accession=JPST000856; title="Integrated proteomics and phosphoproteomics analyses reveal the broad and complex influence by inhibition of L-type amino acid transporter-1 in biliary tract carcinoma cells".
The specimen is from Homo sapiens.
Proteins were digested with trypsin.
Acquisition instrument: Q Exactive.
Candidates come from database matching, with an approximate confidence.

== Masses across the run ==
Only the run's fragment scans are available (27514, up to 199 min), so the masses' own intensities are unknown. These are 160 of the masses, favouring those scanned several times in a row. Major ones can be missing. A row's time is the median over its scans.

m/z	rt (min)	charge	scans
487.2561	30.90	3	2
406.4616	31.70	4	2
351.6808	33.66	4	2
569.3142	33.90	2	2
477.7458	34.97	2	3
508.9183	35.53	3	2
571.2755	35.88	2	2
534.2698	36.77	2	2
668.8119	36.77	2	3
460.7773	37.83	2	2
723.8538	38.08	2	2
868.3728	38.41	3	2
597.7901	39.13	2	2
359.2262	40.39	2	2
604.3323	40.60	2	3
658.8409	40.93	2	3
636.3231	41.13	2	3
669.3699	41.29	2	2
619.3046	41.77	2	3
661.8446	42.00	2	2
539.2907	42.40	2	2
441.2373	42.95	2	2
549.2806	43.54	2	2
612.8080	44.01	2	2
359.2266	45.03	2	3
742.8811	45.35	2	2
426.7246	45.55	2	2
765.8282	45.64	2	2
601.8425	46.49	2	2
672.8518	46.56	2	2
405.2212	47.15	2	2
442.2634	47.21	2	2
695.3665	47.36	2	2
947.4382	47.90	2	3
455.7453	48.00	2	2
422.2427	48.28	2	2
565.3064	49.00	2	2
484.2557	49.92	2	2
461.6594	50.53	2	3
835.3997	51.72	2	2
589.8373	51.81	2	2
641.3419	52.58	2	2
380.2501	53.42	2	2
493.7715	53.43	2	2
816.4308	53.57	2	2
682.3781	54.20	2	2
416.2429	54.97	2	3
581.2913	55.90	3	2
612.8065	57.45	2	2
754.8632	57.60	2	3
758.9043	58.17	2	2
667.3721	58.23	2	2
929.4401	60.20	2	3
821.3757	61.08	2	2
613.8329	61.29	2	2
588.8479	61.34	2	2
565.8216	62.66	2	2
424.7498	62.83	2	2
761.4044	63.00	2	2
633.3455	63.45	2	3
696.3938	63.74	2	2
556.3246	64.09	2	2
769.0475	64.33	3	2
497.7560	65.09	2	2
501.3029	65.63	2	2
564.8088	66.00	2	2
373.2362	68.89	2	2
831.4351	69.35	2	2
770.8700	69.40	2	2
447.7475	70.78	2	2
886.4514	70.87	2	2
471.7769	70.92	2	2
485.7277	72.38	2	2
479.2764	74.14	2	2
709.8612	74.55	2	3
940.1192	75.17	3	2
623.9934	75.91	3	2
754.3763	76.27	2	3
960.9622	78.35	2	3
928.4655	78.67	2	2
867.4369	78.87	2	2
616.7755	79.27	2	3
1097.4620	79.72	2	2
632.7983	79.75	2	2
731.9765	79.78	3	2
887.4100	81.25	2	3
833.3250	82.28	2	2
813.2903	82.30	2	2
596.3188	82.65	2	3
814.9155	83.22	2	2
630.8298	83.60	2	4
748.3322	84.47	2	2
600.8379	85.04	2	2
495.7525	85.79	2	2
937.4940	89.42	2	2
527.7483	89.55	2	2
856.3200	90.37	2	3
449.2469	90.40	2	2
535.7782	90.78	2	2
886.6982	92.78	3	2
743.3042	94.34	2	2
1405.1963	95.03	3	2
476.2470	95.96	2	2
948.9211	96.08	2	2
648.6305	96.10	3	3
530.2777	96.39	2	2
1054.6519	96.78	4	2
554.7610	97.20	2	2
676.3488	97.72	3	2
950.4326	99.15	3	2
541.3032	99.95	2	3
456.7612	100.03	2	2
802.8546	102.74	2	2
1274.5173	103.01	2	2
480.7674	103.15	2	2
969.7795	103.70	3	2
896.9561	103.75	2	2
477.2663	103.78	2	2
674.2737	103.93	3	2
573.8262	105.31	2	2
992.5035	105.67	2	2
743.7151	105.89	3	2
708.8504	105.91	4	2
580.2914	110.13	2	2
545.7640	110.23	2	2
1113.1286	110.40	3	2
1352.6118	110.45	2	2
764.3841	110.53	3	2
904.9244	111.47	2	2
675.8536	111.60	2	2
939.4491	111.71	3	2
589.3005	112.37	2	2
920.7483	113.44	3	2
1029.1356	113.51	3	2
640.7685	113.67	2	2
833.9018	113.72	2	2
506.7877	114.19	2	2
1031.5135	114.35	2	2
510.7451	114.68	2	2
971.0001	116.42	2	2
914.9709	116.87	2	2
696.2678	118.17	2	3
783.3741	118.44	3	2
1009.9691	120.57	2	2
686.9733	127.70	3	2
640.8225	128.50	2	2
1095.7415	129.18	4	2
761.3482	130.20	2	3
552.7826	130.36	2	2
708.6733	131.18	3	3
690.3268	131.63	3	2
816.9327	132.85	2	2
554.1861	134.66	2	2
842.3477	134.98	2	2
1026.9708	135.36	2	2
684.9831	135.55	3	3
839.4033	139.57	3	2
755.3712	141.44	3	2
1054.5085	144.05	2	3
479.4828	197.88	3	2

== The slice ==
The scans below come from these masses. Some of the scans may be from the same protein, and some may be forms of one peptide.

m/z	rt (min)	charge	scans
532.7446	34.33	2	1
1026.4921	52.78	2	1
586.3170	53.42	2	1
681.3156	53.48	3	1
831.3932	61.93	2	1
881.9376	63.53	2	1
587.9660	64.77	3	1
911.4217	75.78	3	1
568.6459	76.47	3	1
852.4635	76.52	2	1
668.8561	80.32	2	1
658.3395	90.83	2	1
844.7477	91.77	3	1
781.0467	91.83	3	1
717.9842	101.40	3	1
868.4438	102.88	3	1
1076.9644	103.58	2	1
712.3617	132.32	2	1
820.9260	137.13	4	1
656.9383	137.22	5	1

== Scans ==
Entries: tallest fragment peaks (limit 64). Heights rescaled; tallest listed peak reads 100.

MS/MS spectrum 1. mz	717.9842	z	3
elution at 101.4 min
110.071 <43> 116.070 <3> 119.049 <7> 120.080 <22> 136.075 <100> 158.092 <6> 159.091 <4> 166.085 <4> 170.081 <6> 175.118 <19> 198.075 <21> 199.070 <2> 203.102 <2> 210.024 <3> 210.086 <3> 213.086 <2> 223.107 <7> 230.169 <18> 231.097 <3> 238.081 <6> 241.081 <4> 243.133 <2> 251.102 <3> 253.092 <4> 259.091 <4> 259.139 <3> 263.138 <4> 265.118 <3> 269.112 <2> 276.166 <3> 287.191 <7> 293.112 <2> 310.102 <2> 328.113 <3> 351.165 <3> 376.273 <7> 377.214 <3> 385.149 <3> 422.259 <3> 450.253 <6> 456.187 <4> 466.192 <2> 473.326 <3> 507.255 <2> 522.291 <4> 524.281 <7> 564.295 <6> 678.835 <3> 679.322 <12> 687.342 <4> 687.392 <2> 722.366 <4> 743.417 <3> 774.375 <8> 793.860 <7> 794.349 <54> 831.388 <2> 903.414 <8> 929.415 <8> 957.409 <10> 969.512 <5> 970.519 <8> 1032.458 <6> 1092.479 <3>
Candidates:
1) (+229.16)-GYNDDYYEESYFTTR 99%
Fragment ions:
- y1, 175.118
- y2, 276.166
- y3, 377.214
- y4, 524.281
- y5, 687.342
- y6, 774.375
- y7, 903.414
- y8, 1032.458
- b1, 287.191
- b2, 450.253
- b3, 564.295
- b4, 679.322
- b5, 794.349
- b6, 957.409
- y1-NH3, 158.092
- y2-NH3, 259.139
- y4-NH3, 507.255
- a2, 422.259
- a6, 929.415
- int. TT, 203.102
- int. SY-CO, 223.107
- int. EE-CO, 231.097
- int. EE-H2O, 241.081
- int. SY, 251.102
- int. EE, 259.091
- int. YE-CO, 265.118
- int. YE, 293.112
- imm F, 120.080
- imm Y, 136.075
- tag ion, 230.169

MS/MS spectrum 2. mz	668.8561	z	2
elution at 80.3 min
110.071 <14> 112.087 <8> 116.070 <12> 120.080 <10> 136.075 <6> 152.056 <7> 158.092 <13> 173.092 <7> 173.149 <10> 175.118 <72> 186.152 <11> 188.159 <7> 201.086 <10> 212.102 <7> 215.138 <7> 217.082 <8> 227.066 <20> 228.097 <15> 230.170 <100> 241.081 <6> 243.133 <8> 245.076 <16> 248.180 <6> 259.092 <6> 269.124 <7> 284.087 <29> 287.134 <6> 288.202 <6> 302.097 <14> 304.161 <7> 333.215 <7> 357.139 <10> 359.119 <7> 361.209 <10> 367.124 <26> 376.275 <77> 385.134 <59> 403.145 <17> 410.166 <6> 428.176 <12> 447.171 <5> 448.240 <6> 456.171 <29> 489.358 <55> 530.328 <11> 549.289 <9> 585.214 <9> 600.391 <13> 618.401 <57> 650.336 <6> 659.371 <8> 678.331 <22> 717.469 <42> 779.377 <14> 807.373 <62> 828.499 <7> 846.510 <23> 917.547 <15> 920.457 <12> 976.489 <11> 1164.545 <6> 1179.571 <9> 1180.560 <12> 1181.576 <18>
Candidates:
1) (+229.16)-MSTEEIIQ(+0.98)R 99%
Fragment ions:
- y1, 175.118
- y2, 304.161
- y4, 530.328
- y5, 659.371
- y8, 976.489
- b1, 361.209
- b2, 448.240
- b3, 549.289
- b4, 678.331
- b5, 807.373
- b6, 920.457
- y1-NH3, 158.092
- y2-NH3, 287.134
- a1, 333.215
- a4, 650.336
- a5, 779.377
- int. STEE, 447.171
- imm R-NH3, 112.087
- tag ion, 230.170

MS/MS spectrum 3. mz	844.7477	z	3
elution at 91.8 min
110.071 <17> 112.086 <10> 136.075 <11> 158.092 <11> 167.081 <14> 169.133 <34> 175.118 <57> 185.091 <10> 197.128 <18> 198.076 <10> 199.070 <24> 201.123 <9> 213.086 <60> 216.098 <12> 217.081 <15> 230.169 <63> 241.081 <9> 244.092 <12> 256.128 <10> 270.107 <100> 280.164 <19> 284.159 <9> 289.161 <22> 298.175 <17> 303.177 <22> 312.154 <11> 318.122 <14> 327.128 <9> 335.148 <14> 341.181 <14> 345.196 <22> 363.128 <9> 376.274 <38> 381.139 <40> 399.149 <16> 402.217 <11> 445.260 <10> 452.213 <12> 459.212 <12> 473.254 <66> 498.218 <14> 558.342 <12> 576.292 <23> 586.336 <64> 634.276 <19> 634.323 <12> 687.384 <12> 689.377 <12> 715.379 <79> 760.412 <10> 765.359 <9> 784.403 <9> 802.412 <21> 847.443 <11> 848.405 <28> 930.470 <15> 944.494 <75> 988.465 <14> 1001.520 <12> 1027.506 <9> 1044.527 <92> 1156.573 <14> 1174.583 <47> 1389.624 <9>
Candidates:
1) (+229.16)-DGALESQDTENVPVTLSEENR 99%
Fragment ions:
- y1, 175.118
- y2, 289.161
- y5, 634.276
- y7, 848.405
- y9, 1044.527
- b1, 345.196
- b2, 402.217
- b3, 473.254
- b4, 586.336
- b5, 715.379
- b6, 802.412
- b7, 930.470
- b11, 1389.624
- y1-NH3, 158.092
- b6-H2O, 784.403
- a3, 445.260
- a4, 558.342
- a5, 687.384
- int. PVT-H2O, 280.164
- int. PVT, 298.175
- imm R-NH3, 112.086
- tag ion, 230.169

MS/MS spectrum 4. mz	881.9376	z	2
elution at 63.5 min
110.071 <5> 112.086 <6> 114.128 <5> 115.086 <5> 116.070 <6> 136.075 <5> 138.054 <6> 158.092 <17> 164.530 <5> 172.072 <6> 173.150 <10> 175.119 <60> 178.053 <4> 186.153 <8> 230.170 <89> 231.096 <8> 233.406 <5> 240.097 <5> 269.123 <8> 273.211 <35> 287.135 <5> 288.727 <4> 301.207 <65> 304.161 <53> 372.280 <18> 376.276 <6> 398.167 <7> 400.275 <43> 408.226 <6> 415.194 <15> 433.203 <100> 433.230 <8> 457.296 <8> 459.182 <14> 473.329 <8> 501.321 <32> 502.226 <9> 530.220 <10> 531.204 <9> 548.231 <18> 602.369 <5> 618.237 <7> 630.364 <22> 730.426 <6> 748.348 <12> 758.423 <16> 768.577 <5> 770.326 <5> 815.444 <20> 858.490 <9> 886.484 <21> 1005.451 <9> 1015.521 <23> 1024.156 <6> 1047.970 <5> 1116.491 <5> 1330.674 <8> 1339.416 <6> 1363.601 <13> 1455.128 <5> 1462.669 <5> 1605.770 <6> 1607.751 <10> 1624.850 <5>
Candidates:
1) (+229.16)-AVTEQGAELSN(+0.98)EER 99%
Fragment ions:
- y1, 175.119
- y2, 304.161
- y3, 433.203
- y4, 548.231
- y6, 748.348
- y9, 1005.451
- y12, 1363.601
- y13, 1462.669
- b1, 301.207
- b2, 400.275
- b3, 501.321
- b4, 630.364
- b5, 758.423
- b6, 815.444
- b7, 886.484
- b8, 1015.521
- b11, 1330.674
- y1-NH3, 158.092
- y2-NH3, 287.135
- y3-H2O, 415.194
- y4-H2O, 530.220
- y4-NH3, 531.204
- y5-NH3, 618.237
- y10-NH3, 1116.491
- a1, 273.211
- a2, 372.280
- a3, 473.329
- a4, 602.369
- a5, 730.426
- a7, 858.490
- int. TE, 231.096
- imm R-NH3, 112.086
- tag ion, 230.170

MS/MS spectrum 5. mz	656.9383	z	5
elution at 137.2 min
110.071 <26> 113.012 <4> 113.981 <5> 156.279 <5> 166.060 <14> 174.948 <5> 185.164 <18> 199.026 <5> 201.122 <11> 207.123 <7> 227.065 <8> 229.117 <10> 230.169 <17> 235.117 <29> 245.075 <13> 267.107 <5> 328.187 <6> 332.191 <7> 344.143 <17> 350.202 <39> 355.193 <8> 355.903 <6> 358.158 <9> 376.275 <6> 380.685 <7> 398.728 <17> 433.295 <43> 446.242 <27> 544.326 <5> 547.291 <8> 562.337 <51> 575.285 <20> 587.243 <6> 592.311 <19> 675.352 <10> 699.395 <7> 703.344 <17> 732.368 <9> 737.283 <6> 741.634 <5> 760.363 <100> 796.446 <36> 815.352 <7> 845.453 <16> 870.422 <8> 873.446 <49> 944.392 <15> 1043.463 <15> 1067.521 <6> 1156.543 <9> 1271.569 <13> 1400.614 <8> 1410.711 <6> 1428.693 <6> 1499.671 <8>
Candidates:
1) (+229.16)-TDEQGLIVEDLVEEVGREEDPHEGK(+229.16) 90%
Fragment ions:
- y1, 376.275
- y2, 433.295
- y3, 562.337
- y4, 699.395
- y4^2, 350.202
- y5, 796.446
- y5^2, 398.728
- y13^2, 870.422
- b2, 446.242
- b3, 575.285
- b4, 703.344
- b5, 760.363
- b6, 873.446
- y3-H2O, 544.326
- y11-H2O^2, 732.368
- a3, 547.291
- a4, 675.352
- a6, 845.453
- int. VE-CO, 201.122
- int. PH-CO, 207.123
- int. DE-H2O, 227.065
- int. VE, 229.117
- int. PH, 235.117
- int. DE, 245.075
- int. HE, 267.107
- int. DLV, 328.187
- int. VED, 344.143
- int. EDL, 358.158
- imm H, 110.071
- tag ion, 230.169

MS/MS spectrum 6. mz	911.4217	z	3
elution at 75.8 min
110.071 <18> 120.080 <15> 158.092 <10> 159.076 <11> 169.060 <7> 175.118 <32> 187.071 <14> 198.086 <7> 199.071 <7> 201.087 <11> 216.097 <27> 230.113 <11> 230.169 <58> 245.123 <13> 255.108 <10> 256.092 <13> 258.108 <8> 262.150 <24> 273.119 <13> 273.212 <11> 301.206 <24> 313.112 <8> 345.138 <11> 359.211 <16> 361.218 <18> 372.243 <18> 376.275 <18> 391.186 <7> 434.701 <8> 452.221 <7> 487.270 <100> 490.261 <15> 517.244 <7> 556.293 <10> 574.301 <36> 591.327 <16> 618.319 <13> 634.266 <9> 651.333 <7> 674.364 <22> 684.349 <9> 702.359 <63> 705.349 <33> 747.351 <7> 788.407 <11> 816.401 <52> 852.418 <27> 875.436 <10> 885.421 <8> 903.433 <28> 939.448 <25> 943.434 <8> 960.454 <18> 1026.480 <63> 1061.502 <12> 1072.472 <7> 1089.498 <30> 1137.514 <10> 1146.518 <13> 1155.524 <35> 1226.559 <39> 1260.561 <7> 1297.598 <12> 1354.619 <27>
Candidates: none found

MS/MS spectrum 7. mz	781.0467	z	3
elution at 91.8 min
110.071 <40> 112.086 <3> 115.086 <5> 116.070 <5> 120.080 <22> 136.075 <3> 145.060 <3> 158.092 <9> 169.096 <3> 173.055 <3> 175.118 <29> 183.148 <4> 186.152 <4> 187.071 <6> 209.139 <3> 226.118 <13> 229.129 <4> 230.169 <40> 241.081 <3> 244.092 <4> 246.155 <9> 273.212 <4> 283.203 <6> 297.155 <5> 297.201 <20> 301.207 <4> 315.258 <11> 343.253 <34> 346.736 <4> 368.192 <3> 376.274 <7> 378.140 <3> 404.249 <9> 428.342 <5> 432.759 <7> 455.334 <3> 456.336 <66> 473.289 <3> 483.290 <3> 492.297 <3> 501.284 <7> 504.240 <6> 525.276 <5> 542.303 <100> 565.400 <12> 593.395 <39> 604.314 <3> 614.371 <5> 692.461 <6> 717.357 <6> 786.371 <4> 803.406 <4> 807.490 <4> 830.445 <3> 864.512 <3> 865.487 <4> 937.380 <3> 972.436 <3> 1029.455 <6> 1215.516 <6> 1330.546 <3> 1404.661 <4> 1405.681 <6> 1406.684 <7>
Candidates:
1) (+229.16)-ILHVN(+0.98)GFN(+0.98)GEGGEEDPQAAR 99%
Fragment ions:
- y1, 175.118
- y2, 246.155
- y5, 542.303
- y7, 786.371
- y9, 972.436
- y10, 1029.455
- y12, 1215.516
- y13, 1330.546
- b1, 343.253
- b2, 456.336
- b3, 593.395
- b3^2, 297.201
- b4, 692.461
- b4^2, 346.736
- b5, 807.490
- b5^2, 404.249
- b6, 864.512
- b6^2, 432.759
- y1-NH3, 158.092
- y2-NH3, 229.129
- y5-NH3, 525.276
- a1, 315.258
- a2, 428.342
- a3, 565.400
- int. N(+0.98)G-CO, 145.060
- int. N(+0.98)G, 173.055
- int. GE, 187.071
- int. PQ, 226.118
- int. GEG, 244.092
- int. PQA, 297.155
- int. PQAA, 368.192
- imm H, 110.071
- imm R-NH3, 112.086
- imm F, 120.080
- tag ion, 230.169

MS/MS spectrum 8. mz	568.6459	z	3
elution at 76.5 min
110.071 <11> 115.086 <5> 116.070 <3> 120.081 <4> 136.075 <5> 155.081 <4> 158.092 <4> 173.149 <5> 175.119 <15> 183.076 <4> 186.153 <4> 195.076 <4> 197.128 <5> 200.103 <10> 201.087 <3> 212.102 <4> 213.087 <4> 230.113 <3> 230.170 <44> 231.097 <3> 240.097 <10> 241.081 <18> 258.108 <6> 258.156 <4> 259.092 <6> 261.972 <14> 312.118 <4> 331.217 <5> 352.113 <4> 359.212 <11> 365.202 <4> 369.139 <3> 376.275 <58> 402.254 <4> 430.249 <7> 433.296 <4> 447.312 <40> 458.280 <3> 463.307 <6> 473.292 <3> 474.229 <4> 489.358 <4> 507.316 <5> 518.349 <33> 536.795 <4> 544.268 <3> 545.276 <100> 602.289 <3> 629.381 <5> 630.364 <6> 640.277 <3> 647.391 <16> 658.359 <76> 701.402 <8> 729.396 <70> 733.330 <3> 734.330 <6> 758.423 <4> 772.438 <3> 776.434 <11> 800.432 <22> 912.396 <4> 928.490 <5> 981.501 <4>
Candidates:
1) (+229.16)-EADLAAQEEAAK(+229.16) 99%
Fragment ions:
- y1, 376.275
- y2, 447.312
- y3, 518.349
- y4, 647.391
- y5, 776.434
- b1, 359.212
- b2, 430.249
- b3, 545.276
- b4, 658.359
- b5, 729.396
- b6, 800.432
- b7, 928.490
- y4-H2O, 629.381
- y4-NH3, 630.364
- y5-H2O, 758.423
- a1, 331.217
- a2, 402.254
- a5, 701.402
- a6, 772.438
- int. EA-H2O, 183.076
- int. AQ, 200.103
- int. EA, 201.087
- int. QE-CO, 230.113
- int. EE-CO, 231.097
- int. QE-H2O, 240.097
- int. EE-H2O, 241.081
- int. QE, 258.108
- int. EE, 259.092
- tag ion, 230.170

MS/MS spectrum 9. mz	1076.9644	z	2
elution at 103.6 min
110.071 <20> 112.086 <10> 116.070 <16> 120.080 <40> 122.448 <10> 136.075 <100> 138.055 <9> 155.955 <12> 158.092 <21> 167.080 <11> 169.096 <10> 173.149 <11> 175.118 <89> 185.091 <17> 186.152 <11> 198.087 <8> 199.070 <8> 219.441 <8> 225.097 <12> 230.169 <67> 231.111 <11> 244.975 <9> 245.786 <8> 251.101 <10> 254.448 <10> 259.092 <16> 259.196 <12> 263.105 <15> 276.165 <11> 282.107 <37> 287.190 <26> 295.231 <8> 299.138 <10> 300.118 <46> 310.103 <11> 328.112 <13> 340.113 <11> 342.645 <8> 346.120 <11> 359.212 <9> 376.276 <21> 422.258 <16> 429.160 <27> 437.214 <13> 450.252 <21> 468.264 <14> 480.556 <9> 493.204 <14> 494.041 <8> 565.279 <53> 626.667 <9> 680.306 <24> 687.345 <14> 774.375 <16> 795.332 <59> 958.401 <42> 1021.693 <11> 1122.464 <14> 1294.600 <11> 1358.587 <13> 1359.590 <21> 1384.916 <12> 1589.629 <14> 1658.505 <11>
Against scan 1, this peptide measures about 0.98 Da heavier. The peaks in common include scan 1's b1, b2, y1, y2, y5 and y6. Shifted by that mass: scan 1's b3 to 565.279, b4 to 680.306, b5 to 795.332, b6 to 958.401.
Candidates:
1) (+229.16)-GYN(+0.98)DDYYEESYFTTR 99%
Fragment ions:
- y1, 175.118
- y2, 276.165
- y5, 687.345
- y6, 774.375
- y10, 1358.587
- b1, 287.190
- b2, 450.252
- b3, 565.279
- b4, 680.306
- b5, 795.332
- b6, 958.401
- y1-NH3, 158.092
- a1, 259.196
- a2, 422.258
- int. SY, 251.101
- int. EE, 259.092
- int. EES-H2O, 328.112
- int. EES, 346.120
- imm R-NH3, 112.086
- imm F, 120.080
- imm Y, 136.075
- tag ion, 230.169
- y10+i, 1359.590

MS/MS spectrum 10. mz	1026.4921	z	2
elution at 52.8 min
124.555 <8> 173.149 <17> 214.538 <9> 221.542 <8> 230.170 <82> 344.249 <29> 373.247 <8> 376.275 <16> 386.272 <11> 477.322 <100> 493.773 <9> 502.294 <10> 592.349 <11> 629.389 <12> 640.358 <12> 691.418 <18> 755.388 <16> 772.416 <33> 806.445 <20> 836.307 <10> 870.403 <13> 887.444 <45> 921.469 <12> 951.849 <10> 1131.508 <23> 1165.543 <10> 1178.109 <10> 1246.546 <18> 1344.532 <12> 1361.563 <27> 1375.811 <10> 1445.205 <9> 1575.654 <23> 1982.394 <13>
Candidates:
1) (+229.16)-RAAEDDEDDDVDTK(+229.16) 99%
Fragment ions:
- y1, 376.275
- y2, 477.322
- y3, 592.349
- y4, 691.418
- y5, 806.445
- y6, 921.469
- y8, 1165.543
- b1, 386.272
- b5, 772.416
- b6, 887.444
- b8, 1131.508
- b9, 1246.546
- b10, 1361.563
- b12, 1575.654
- b4-NH3, 640.358
- b5-NH3, 755.388
- b10-NH3, 1344.532
- tag ion, 230.170

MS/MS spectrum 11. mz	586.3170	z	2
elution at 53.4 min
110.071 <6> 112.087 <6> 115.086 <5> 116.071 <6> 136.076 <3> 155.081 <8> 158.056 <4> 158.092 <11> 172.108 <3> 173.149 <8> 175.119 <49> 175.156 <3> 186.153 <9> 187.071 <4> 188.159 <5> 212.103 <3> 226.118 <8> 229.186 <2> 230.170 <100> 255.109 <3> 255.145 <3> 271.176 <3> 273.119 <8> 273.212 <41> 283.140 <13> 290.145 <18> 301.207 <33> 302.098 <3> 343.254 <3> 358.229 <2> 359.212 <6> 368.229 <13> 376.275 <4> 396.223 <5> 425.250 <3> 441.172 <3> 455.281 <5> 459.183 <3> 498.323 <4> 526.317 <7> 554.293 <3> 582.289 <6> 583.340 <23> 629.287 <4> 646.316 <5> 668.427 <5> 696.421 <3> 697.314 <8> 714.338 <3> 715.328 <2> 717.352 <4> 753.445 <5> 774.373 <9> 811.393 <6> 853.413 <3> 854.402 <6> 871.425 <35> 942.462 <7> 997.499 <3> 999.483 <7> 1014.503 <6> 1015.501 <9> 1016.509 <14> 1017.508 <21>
Candidates:
1) (+229.16)-APGAGLGQ(+0.98)DR 99%
Fragment ions:
- y1, 175.119
- y2, 290.145
- y6, 646.316
- y7, 717.352
- y8, 774.373
- y9, 871.425
- b1, 301.207
- b3, 455.281
- b4, 526.317
- b5, 583.340
- b6, 696.421
- b7, 753.445
- y1-NH3, 158.092
- y2-NH3, 273.119
- y4-NH3, 459.183
- y6-NH3, 629.287
- y9-H2O, 853.413
- y9-NH3, 854.402
- a1, 273.212
- a4, 498.323
- a6, 668.427
- int. PG, 155.081
- int. GQ(+0.98), 187.071
- int. PGA, 226.118
- int. PGAG, 283.140
- int. GQ(+0.98)D, 302.098
- int. PGAGL, 396.223
- imm R-NH3, 112.087
- tag ion, 230.170

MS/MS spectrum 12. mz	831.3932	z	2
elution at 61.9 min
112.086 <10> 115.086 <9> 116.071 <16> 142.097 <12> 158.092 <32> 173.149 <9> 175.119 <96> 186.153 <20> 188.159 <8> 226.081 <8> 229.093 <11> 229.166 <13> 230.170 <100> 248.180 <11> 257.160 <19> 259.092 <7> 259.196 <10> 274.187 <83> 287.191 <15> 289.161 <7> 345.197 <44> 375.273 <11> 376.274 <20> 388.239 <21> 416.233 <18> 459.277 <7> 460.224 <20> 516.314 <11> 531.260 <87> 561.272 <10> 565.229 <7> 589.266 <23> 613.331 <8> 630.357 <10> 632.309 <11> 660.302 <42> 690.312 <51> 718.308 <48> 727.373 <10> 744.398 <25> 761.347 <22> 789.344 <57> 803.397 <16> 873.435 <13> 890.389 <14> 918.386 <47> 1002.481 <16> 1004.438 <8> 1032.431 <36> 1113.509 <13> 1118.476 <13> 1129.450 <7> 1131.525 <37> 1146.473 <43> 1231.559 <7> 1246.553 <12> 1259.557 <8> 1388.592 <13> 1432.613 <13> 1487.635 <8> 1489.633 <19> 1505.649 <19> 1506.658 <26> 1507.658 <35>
Candidates:
1) (+229.16)-GEDEEENNLEVR 99%
Fragment ions:
- y1, 175.119
- y2, 274.187
- y4, 516.314
- y5, 630.357
- y6, 744.398
- y7, 873.435
- y8, 1002.481
- y9, 1131.525
- y10, 1246.553
- b1, 287.191
- b2, 416.233
- b3, 531.260
- b4, 660.302
- b5, 789.344
- b6, 918.386
- b7, 1032.431
- b8, 1146.473
- b9, 1259.557
- b10, 1388.592
- y1-NH3, 158.092
- y2-NH3, 257.160
- y5-NH3, 613.331
- y6-NH3, 727.373
- y9-H2O, 1113.509
- b8-NH3, 1129.450
- a1, 259.196
- a2, 388.239
- a4, 632.309
- a5, 761.347
- a6, 890.389
- a7, 1004.438
- a8, 1118.476
- a9, 1231.559
- int. NN, 229.093
- int. EE, 259.092
- imm R-NH3, 112.086
- tag ion, 230.170

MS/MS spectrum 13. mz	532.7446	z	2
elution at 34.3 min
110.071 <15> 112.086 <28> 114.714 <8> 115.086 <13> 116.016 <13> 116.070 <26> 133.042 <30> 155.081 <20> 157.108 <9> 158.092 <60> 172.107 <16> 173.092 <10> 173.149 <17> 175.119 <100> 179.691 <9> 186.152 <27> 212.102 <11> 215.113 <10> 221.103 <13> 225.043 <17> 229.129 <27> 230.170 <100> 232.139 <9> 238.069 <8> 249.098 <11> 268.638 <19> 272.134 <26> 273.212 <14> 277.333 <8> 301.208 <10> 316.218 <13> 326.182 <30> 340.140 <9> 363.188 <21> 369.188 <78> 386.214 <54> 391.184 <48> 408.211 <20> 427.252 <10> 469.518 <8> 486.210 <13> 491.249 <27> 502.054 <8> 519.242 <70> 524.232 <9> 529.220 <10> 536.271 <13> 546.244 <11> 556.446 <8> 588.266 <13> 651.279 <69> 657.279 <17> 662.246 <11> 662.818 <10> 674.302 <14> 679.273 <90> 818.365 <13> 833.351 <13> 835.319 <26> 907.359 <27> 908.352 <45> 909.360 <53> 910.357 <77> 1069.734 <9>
Candidates:
1) (+229.16)-C(+57.02)Q(+0.98)C(+57.02)PGGR 95%
Fragment ions:
- y1, 175.119
- y2, 232.139
- y4, 386.214
- y5, 546.244
- b2, 519.242
- b3, 679.273
- b5, 833.351
- y1-H2O, 157.108
- y1-NH3, 158.092
- y2-NH3, 215.113
- y3-NH3, 272.134
- y4-NH3, 369.188
- y5-NH3, 529.220
- b3-NH3, 662.246
- a2, 491.249
- a3, 651.279
- prec-NH3^2, 524.232
- int. PGG, 212.102
- imm R-NH3, 112.086
- imm C(cam), 133.042
- tag ion, 230.170

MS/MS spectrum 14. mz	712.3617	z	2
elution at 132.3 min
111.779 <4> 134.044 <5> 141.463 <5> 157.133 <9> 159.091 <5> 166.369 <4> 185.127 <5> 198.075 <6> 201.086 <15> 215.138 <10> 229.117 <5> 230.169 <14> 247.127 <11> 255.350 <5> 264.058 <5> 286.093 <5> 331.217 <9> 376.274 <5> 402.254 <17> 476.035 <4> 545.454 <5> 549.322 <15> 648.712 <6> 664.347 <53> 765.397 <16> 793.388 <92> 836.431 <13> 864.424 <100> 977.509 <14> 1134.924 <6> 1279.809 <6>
Candidates:
1) (+229.16)-TAFDEAIAELD 99%
Fragment ions:
- y1, 134.044
- y2, 247.127
- b1, 331.217
- b2, 402.254
- b3, 549.322
- b4, 664.347
- b5, 793.388
- b6, 864.424
- b7, 977.509
- y2-H2O, 229.117
- a5, 765.397
- a6, 836.431
- int. AI-CO, 157.133
- int. AI, 185.127
- int. EA, 201.086
- tag ion, 230.169

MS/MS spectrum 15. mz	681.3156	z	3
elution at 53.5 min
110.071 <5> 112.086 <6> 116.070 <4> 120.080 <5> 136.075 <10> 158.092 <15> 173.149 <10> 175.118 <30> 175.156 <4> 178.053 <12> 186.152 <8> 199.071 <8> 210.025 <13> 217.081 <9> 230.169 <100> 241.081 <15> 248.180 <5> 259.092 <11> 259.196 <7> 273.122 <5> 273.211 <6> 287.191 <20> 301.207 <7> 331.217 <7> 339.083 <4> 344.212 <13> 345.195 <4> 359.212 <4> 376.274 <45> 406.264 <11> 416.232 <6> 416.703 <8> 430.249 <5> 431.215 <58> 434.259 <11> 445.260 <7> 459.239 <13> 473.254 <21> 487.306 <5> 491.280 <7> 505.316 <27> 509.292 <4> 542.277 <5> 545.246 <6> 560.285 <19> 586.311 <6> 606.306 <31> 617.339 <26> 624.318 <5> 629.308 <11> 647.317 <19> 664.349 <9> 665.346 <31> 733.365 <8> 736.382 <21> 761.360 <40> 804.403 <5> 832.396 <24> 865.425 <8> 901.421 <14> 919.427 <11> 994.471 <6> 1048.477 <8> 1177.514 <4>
Candidates:
1) (+229.16)-NESSNASEEEAC(+57.02)EK(+229.16) 99%
Fragment ions:
- y1, 376.274
- y2, 505.316
- y3, 665.346
- y4, 736.382
- y5, 865.425
- y6, 994.471
- b1, 344.212
- b2, 473.254
- b3, 560.285
- b4, 647.317
- b5, 761.360
- b6, 832.396
- b7, 919.427
- b8, 1048.477
- b9, 1177.514
- y2-H2O, 487.306
- b3-H2O, 542.277
- b4-H2O, 629.308
- b7-H2O, 901.421
- a2, 445.260
- a5, 733.365
- a6, 804.403
- tag ion, 230.169

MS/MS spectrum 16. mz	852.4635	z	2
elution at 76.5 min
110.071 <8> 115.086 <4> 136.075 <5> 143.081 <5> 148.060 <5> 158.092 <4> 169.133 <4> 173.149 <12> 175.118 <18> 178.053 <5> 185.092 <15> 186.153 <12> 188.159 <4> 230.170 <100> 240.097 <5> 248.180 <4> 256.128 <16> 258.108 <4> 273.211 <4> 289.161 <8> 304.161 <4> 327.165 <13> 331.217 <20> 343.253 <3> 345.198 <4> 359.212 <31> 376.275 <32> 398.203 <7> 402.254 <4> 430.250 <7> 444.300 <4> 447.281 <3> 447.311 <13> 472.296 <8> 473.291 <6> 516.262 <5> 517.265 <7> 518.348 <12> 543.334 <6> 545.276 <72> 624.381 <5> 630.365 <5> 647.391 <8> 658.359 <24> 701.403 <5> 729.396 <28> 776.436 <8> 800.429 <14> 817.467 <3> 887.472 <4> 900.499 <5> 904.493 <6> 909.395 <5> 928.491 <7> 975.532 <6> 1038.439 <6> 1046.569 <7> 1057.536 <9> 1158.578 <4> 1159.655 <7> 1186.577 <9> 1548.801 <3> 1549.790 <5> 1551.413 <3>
The same neutral mass as scan 8, at another charge and at about the same time. Shared peaks include that scan's b5, b6, b7, y1, y2, y3, y4 and y5.
Candidates:
1) (+229.16)-EADLAAQEEAAK(+229.16) 99%
Fragment ions:
- y1, 376.275
- y2, 447.311
- y3, 518.348
- y4, 647.391
- y5, 776.436
- y6, 904.493
- y7, 975.532
- y8, 1046.569
- y9, 1159.655
- b1, 359.212
- b2, 430.250
- b3, 545.276
- b4, 658.359
- b5, 729.396
- b6, 800.429
- b7, 928.491
- b8, 1057.536
- b9, 1186.577
- y4-NH3, 630.365
- y6-NH3, 887.472
- a1, 331.217
- a2, 402.254
- a5, 701.403
- a7, 900.499
- a9, 1158.578
- int. AA-CO, 115.086
- int. AA, 143.081
- int. QE-H2O, 240.097
- int. QE, 258.108
- tag ion, 230.170

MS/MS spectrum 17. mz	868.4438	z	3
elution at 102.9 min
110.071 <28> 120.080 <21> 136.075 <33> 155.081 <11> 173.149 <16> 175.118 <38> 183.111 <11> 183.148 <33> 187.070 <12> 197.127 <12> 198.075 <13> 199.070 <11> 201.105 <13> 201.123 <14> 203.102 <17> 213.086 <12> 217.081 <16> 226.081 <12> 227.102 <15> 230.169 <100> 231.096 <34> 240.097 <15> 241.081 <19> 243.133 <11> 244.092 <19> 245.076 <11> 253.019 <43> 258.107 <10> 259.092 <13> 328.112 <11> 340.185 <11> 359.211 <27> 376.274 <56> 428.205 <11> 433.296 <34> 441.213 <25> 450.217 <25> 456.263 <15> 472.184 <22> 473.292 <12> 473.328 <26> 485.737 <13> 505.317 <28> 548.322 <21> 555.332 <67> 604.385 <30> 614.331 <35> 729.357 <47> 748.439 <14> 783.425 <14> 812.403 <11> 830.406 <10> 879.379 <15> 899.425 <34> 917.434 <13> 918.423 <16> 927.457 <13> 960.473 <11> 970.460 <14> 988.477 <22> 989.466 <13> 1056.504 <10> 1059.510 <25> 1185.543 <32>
Candidates:
1) (+229.16)-EPVPMQDQEQVLN(+0.98)DTVDGK(+229.16) selected as M+2 30%
2) (+229.16)-EPVPMQDQEQ(+0.98)VLNDTVDGK(+229.16) selected as M+2 20%
3) (+229.16)-EPVPMQDQ(+0.98)EQVLNDTVDGK(+229.16) selected as M+2 15%
4) (+229.16)-EPVPMQ(+0.98)DQEQVLNDTVDGK(+229.16) selected as M+2 10%
Fragment ions (best match):
- y1, 376.274
- y2, 433.296
- y3, 548.322
- y5, 748.439
- b1, 359.211
- b2, 456.263
- b3, 555.332
- b5, 783.425
- y7-H2O, 960.473
- tag ion, 230.169

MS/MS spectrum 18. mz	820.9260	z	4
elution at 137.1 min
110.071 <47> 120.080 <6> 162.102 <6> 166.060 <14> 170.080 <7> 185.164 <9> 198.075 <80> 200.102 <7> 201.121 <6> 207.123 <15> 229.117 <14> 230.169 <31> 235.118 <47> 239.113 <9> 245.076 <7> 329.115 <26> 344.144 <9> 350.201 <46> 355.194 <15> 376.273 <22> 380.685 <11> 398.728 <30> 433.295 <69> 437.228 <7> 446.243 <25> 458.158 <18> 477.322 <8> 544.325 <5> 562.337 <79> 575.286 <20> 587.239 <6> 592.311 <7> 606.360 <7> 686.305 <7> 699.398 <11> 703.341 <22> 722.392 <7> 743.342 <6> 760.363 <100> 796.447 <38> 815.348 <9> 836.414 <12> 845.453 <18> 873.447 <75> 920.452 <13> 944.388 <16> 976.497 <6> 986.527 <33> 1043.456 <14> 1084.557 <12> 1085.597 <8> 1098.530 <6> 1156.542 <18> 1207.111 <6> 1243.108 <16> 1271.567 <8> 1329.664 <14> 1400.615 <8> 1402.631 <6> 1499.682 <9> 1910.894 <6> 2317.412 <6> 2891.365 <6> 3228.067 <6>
Same neutral mass as scan 5, in a different charge state and at about the same time. Shared peaks include that scan's b6, y1, y2, y3, y4, y4^2, y5 and y5^2.
Candidates:
1) (+229.16)-TDEQGLIVEDLVEEVGREEDPHEGK(+229.16) 90%
Fragment ions:
- y1, 376.273
- y2, 433.295
- y3, 562.337
- y4, 699.398
- y4^2, 350.201
- y5, 796.447
- y5^2, 398.728
- y15^2, 976.497
- y17^2, 1098.530
- b2, 446.243
- b3, 575.286
- b4, 703.341
- b5, 760.363
- b6, 873.447
- b7, 986.527
- b8, 1085.597
- b10, 1329.664
- b20^2, 1243.108
- y3-H2O, 544.325
- b5-NH3, 743.342
- a6, 845.453
- int. VE-CO, 201.121
- int. PH-CO, 207.123
- int. VE, 229.117
- int. PH, 235.118
- int. DE, 245.076
- int. VED, 344.144
- imm H, 110.071
- tag ion, 230.169

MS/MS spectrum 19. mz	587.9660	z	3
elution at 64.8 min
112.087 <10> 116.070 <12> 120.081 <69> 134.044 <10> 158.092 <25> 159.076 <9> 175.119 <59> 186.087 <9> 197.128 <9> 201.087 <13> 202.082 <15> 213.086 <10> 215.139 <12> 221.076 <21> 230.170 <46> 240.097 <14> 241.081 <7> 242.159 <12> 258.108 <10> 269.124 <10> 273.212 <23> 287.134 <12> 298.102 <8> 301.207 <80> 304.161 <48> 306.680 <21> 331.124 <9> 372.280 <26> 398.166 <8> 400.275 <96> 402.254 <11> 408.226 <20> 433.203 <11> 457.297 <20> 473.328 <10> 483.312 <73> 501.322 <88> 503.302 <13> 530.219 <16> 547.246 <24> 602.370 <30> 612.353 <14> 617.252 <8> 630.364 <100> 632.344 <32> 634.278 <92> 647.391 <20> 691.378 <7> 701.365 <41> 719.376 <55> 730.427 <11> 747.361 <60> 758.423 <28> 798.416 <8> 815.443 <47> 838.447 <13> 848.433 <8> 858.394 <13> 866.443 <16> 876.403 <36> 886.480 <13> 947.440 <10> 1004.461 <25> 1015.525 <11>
Compared with scan 4, this peptide measures about 0.98 Da lighter. Recurring here: that scan's b4, b5, b6, b7, b8, y1, y2 and y3. Moved by the same mass: scan 4's y4 to 547.246, y6 to 747.361, y9 to 1004.461.
Candidates:
1) (+229.16)-AVTEQGAELSNEER 99%
Fragment ions:
- y1, 175.119
- y2, 304.161
- y3, 433.203
- y4, 547.246
- y5, 634.278
- y6, 747.361
- y7, 876.403
- y8, 947.440
- y9, 1004.461
- b1, 301.207
- b2, 400.275
- b3, 501.322
- b4, 630.364
- b5, 758.423
- b6, 815.443
- b7, 886.480
- b8, 1015.525
- y1-NH3, 158.092
- y2-NH3, 287.134
- y4-NH3, 530.219
- y5-NH3, 617.252
- y7-H2O, 858.394
- b3-H2O, 483.312
- b4-H2O, 612.353
- b6-NH3, 798.416
- a1, 273.212
- a2, 372.280
- a3, 473.328
- a4, 602.370
- a5, 730.427
- int. QG, 186.087
- int. AE, 201.087
- int. SN, 202.082
- int. EQ-H2O, 240.097
- int. EQ, 258.108
- int. SNE, 331.124
- imm R-NH3, 112.087
- tag ion, 230.170

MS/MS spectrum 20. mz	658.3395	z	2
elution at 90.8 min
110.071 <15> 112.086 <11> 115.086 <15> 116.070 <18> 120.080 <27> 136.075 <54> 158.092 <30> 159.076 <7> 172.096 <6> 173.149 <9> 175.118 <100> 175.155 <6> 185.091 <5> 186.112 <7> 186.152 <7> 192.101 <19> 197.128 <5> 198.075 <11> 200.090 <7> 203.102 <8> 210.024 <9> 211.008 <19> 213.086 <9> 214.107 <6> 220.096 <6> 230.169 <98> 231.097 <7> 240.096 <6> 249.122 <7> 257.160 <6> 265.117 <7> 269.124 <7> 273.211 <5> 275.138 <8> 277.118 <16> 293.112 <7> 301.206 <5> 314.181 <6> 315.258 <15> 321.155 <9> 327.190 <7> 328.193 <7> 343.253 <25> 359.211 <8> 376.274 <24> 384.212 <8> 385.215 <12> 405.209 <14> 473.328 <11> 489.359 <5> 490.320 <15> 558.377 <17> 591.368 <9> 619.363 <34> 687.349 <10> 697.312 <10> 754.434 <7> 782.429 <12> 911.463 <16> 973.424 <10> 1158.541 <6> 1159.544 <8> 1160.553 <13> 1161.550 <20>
Candidates:
1) (+229.16)-IFEYETQ(+0.98)R 98%
Fragment ions:
- y1, 175.118
- y3, 405.209
- y5, 697.312
- y7, 973.424
- b1, 343.253
- b2, 490.320
- b3, 619.363
- b4, 782.429
- b5, 911.463
- y1-NH3, 158.092
- a1, 315.258
- a3, 591.368
- a4, 754.434
- int. ET-CO, 203.102
- int. ET-H2O, 213.086
- int. ET, 231.097
- int. FE-CO, 249.122
- int. EY-CO, 265.117
- int. FE, 277.118
- int. EY, 293.112
- imm R-NH3, 112.086
- imm F, 120.080
- imm Y, 136.075
- tag ion, 230.169

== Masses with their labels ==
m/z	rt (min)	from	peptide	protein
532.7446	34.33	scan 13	(+229.16)-C(+57.02)Q(+0.98)C(+57.02)PGGR	LAMA5
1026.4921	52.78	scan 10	(+229.16)-RAAEDDEDDDVDTK(+229.16)	PTMA
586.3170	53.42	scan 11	(+229.16)-APGAGLGQ(+0.98)DR	EMD
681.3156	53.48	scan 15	(+229.16)-NESSNASEEEAC(+57.02)EK(+229.16)	RANBP3
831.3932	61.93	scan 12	(+229.16)-GEDEEENNLEVR	RPN1
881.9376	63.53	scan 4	(+229.16)-AVTEQGAELSN(+0.98)EER	YWHAQ
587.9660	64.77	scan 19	(+229.16)-AVTEQGAELSNEER	YWHAQ
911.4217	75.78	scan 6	unassigned	-
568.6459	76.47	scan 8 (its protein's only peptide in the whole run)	(+229.16)-EADLAAQEEAAK(+229.16)	MRPL11 (rests on one peptide)
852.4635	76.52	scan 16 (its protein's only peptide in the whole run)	(+229.16)-EADLAAQEEAAK(+229.16)	MRPL11 (rests on one peptide)
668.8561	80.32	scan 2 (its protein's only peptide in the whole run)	(+229.16)-MSTEEIIQ(+0.98)R	PSMC3 (rests on one peptide)
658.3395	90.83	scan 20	(+229.16)-IFEYETQ(+0.98)R	EMD
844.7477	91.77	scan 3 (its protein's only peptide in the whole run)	(+229.16)-DGALESQDTENVPVTLSEENR	ABCC4 (rests on one peptide)
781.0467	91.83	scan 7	(+229.16)-ILHVN(+0.98)GFN(+0.98)GEGGEEDPQAAR	GNAS
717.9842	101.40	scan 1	(+229.16)-GYNDDYYEESYFTTR	EMD
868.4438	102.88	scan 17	(+229.16)-EPVPMQDQEQVLN(+0.98)DTVDGK(+229.16) selected as M+2 (only a guess)	RASA1, if the peptide is right
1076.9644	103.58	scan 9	(+229.16)-GYN(+0.98)DDYYEESYFTTR	EMD
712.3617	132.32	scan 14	(+229.16)-TAFDEAIAELD	YWHAQ (or a close relative)
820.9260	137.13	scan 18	(+229.16)-TDEQGLIVEDLVEEVGREEDPHEGK(+229.16)	RASA1
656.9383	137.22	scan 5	(+229.16)-TDEQGLIVEDLVEEVGREEDPHEGK(+229.16)	RASA1

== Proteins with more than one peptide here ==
- Scans 1, 9, 11 and 20: 3 peptides of Emerin (EMD, P50402). These scans cover residues 38-45, 89-103 and 212-221 of its 254 residues.
- Scans 4, 14 and 19: 2 peptides of 14-3-3 protein theta (YWHAQ, P27348). These scans cover residues 28-41 and 194-204 of its 245 residues. 1 of the peptides could also come from a close relative.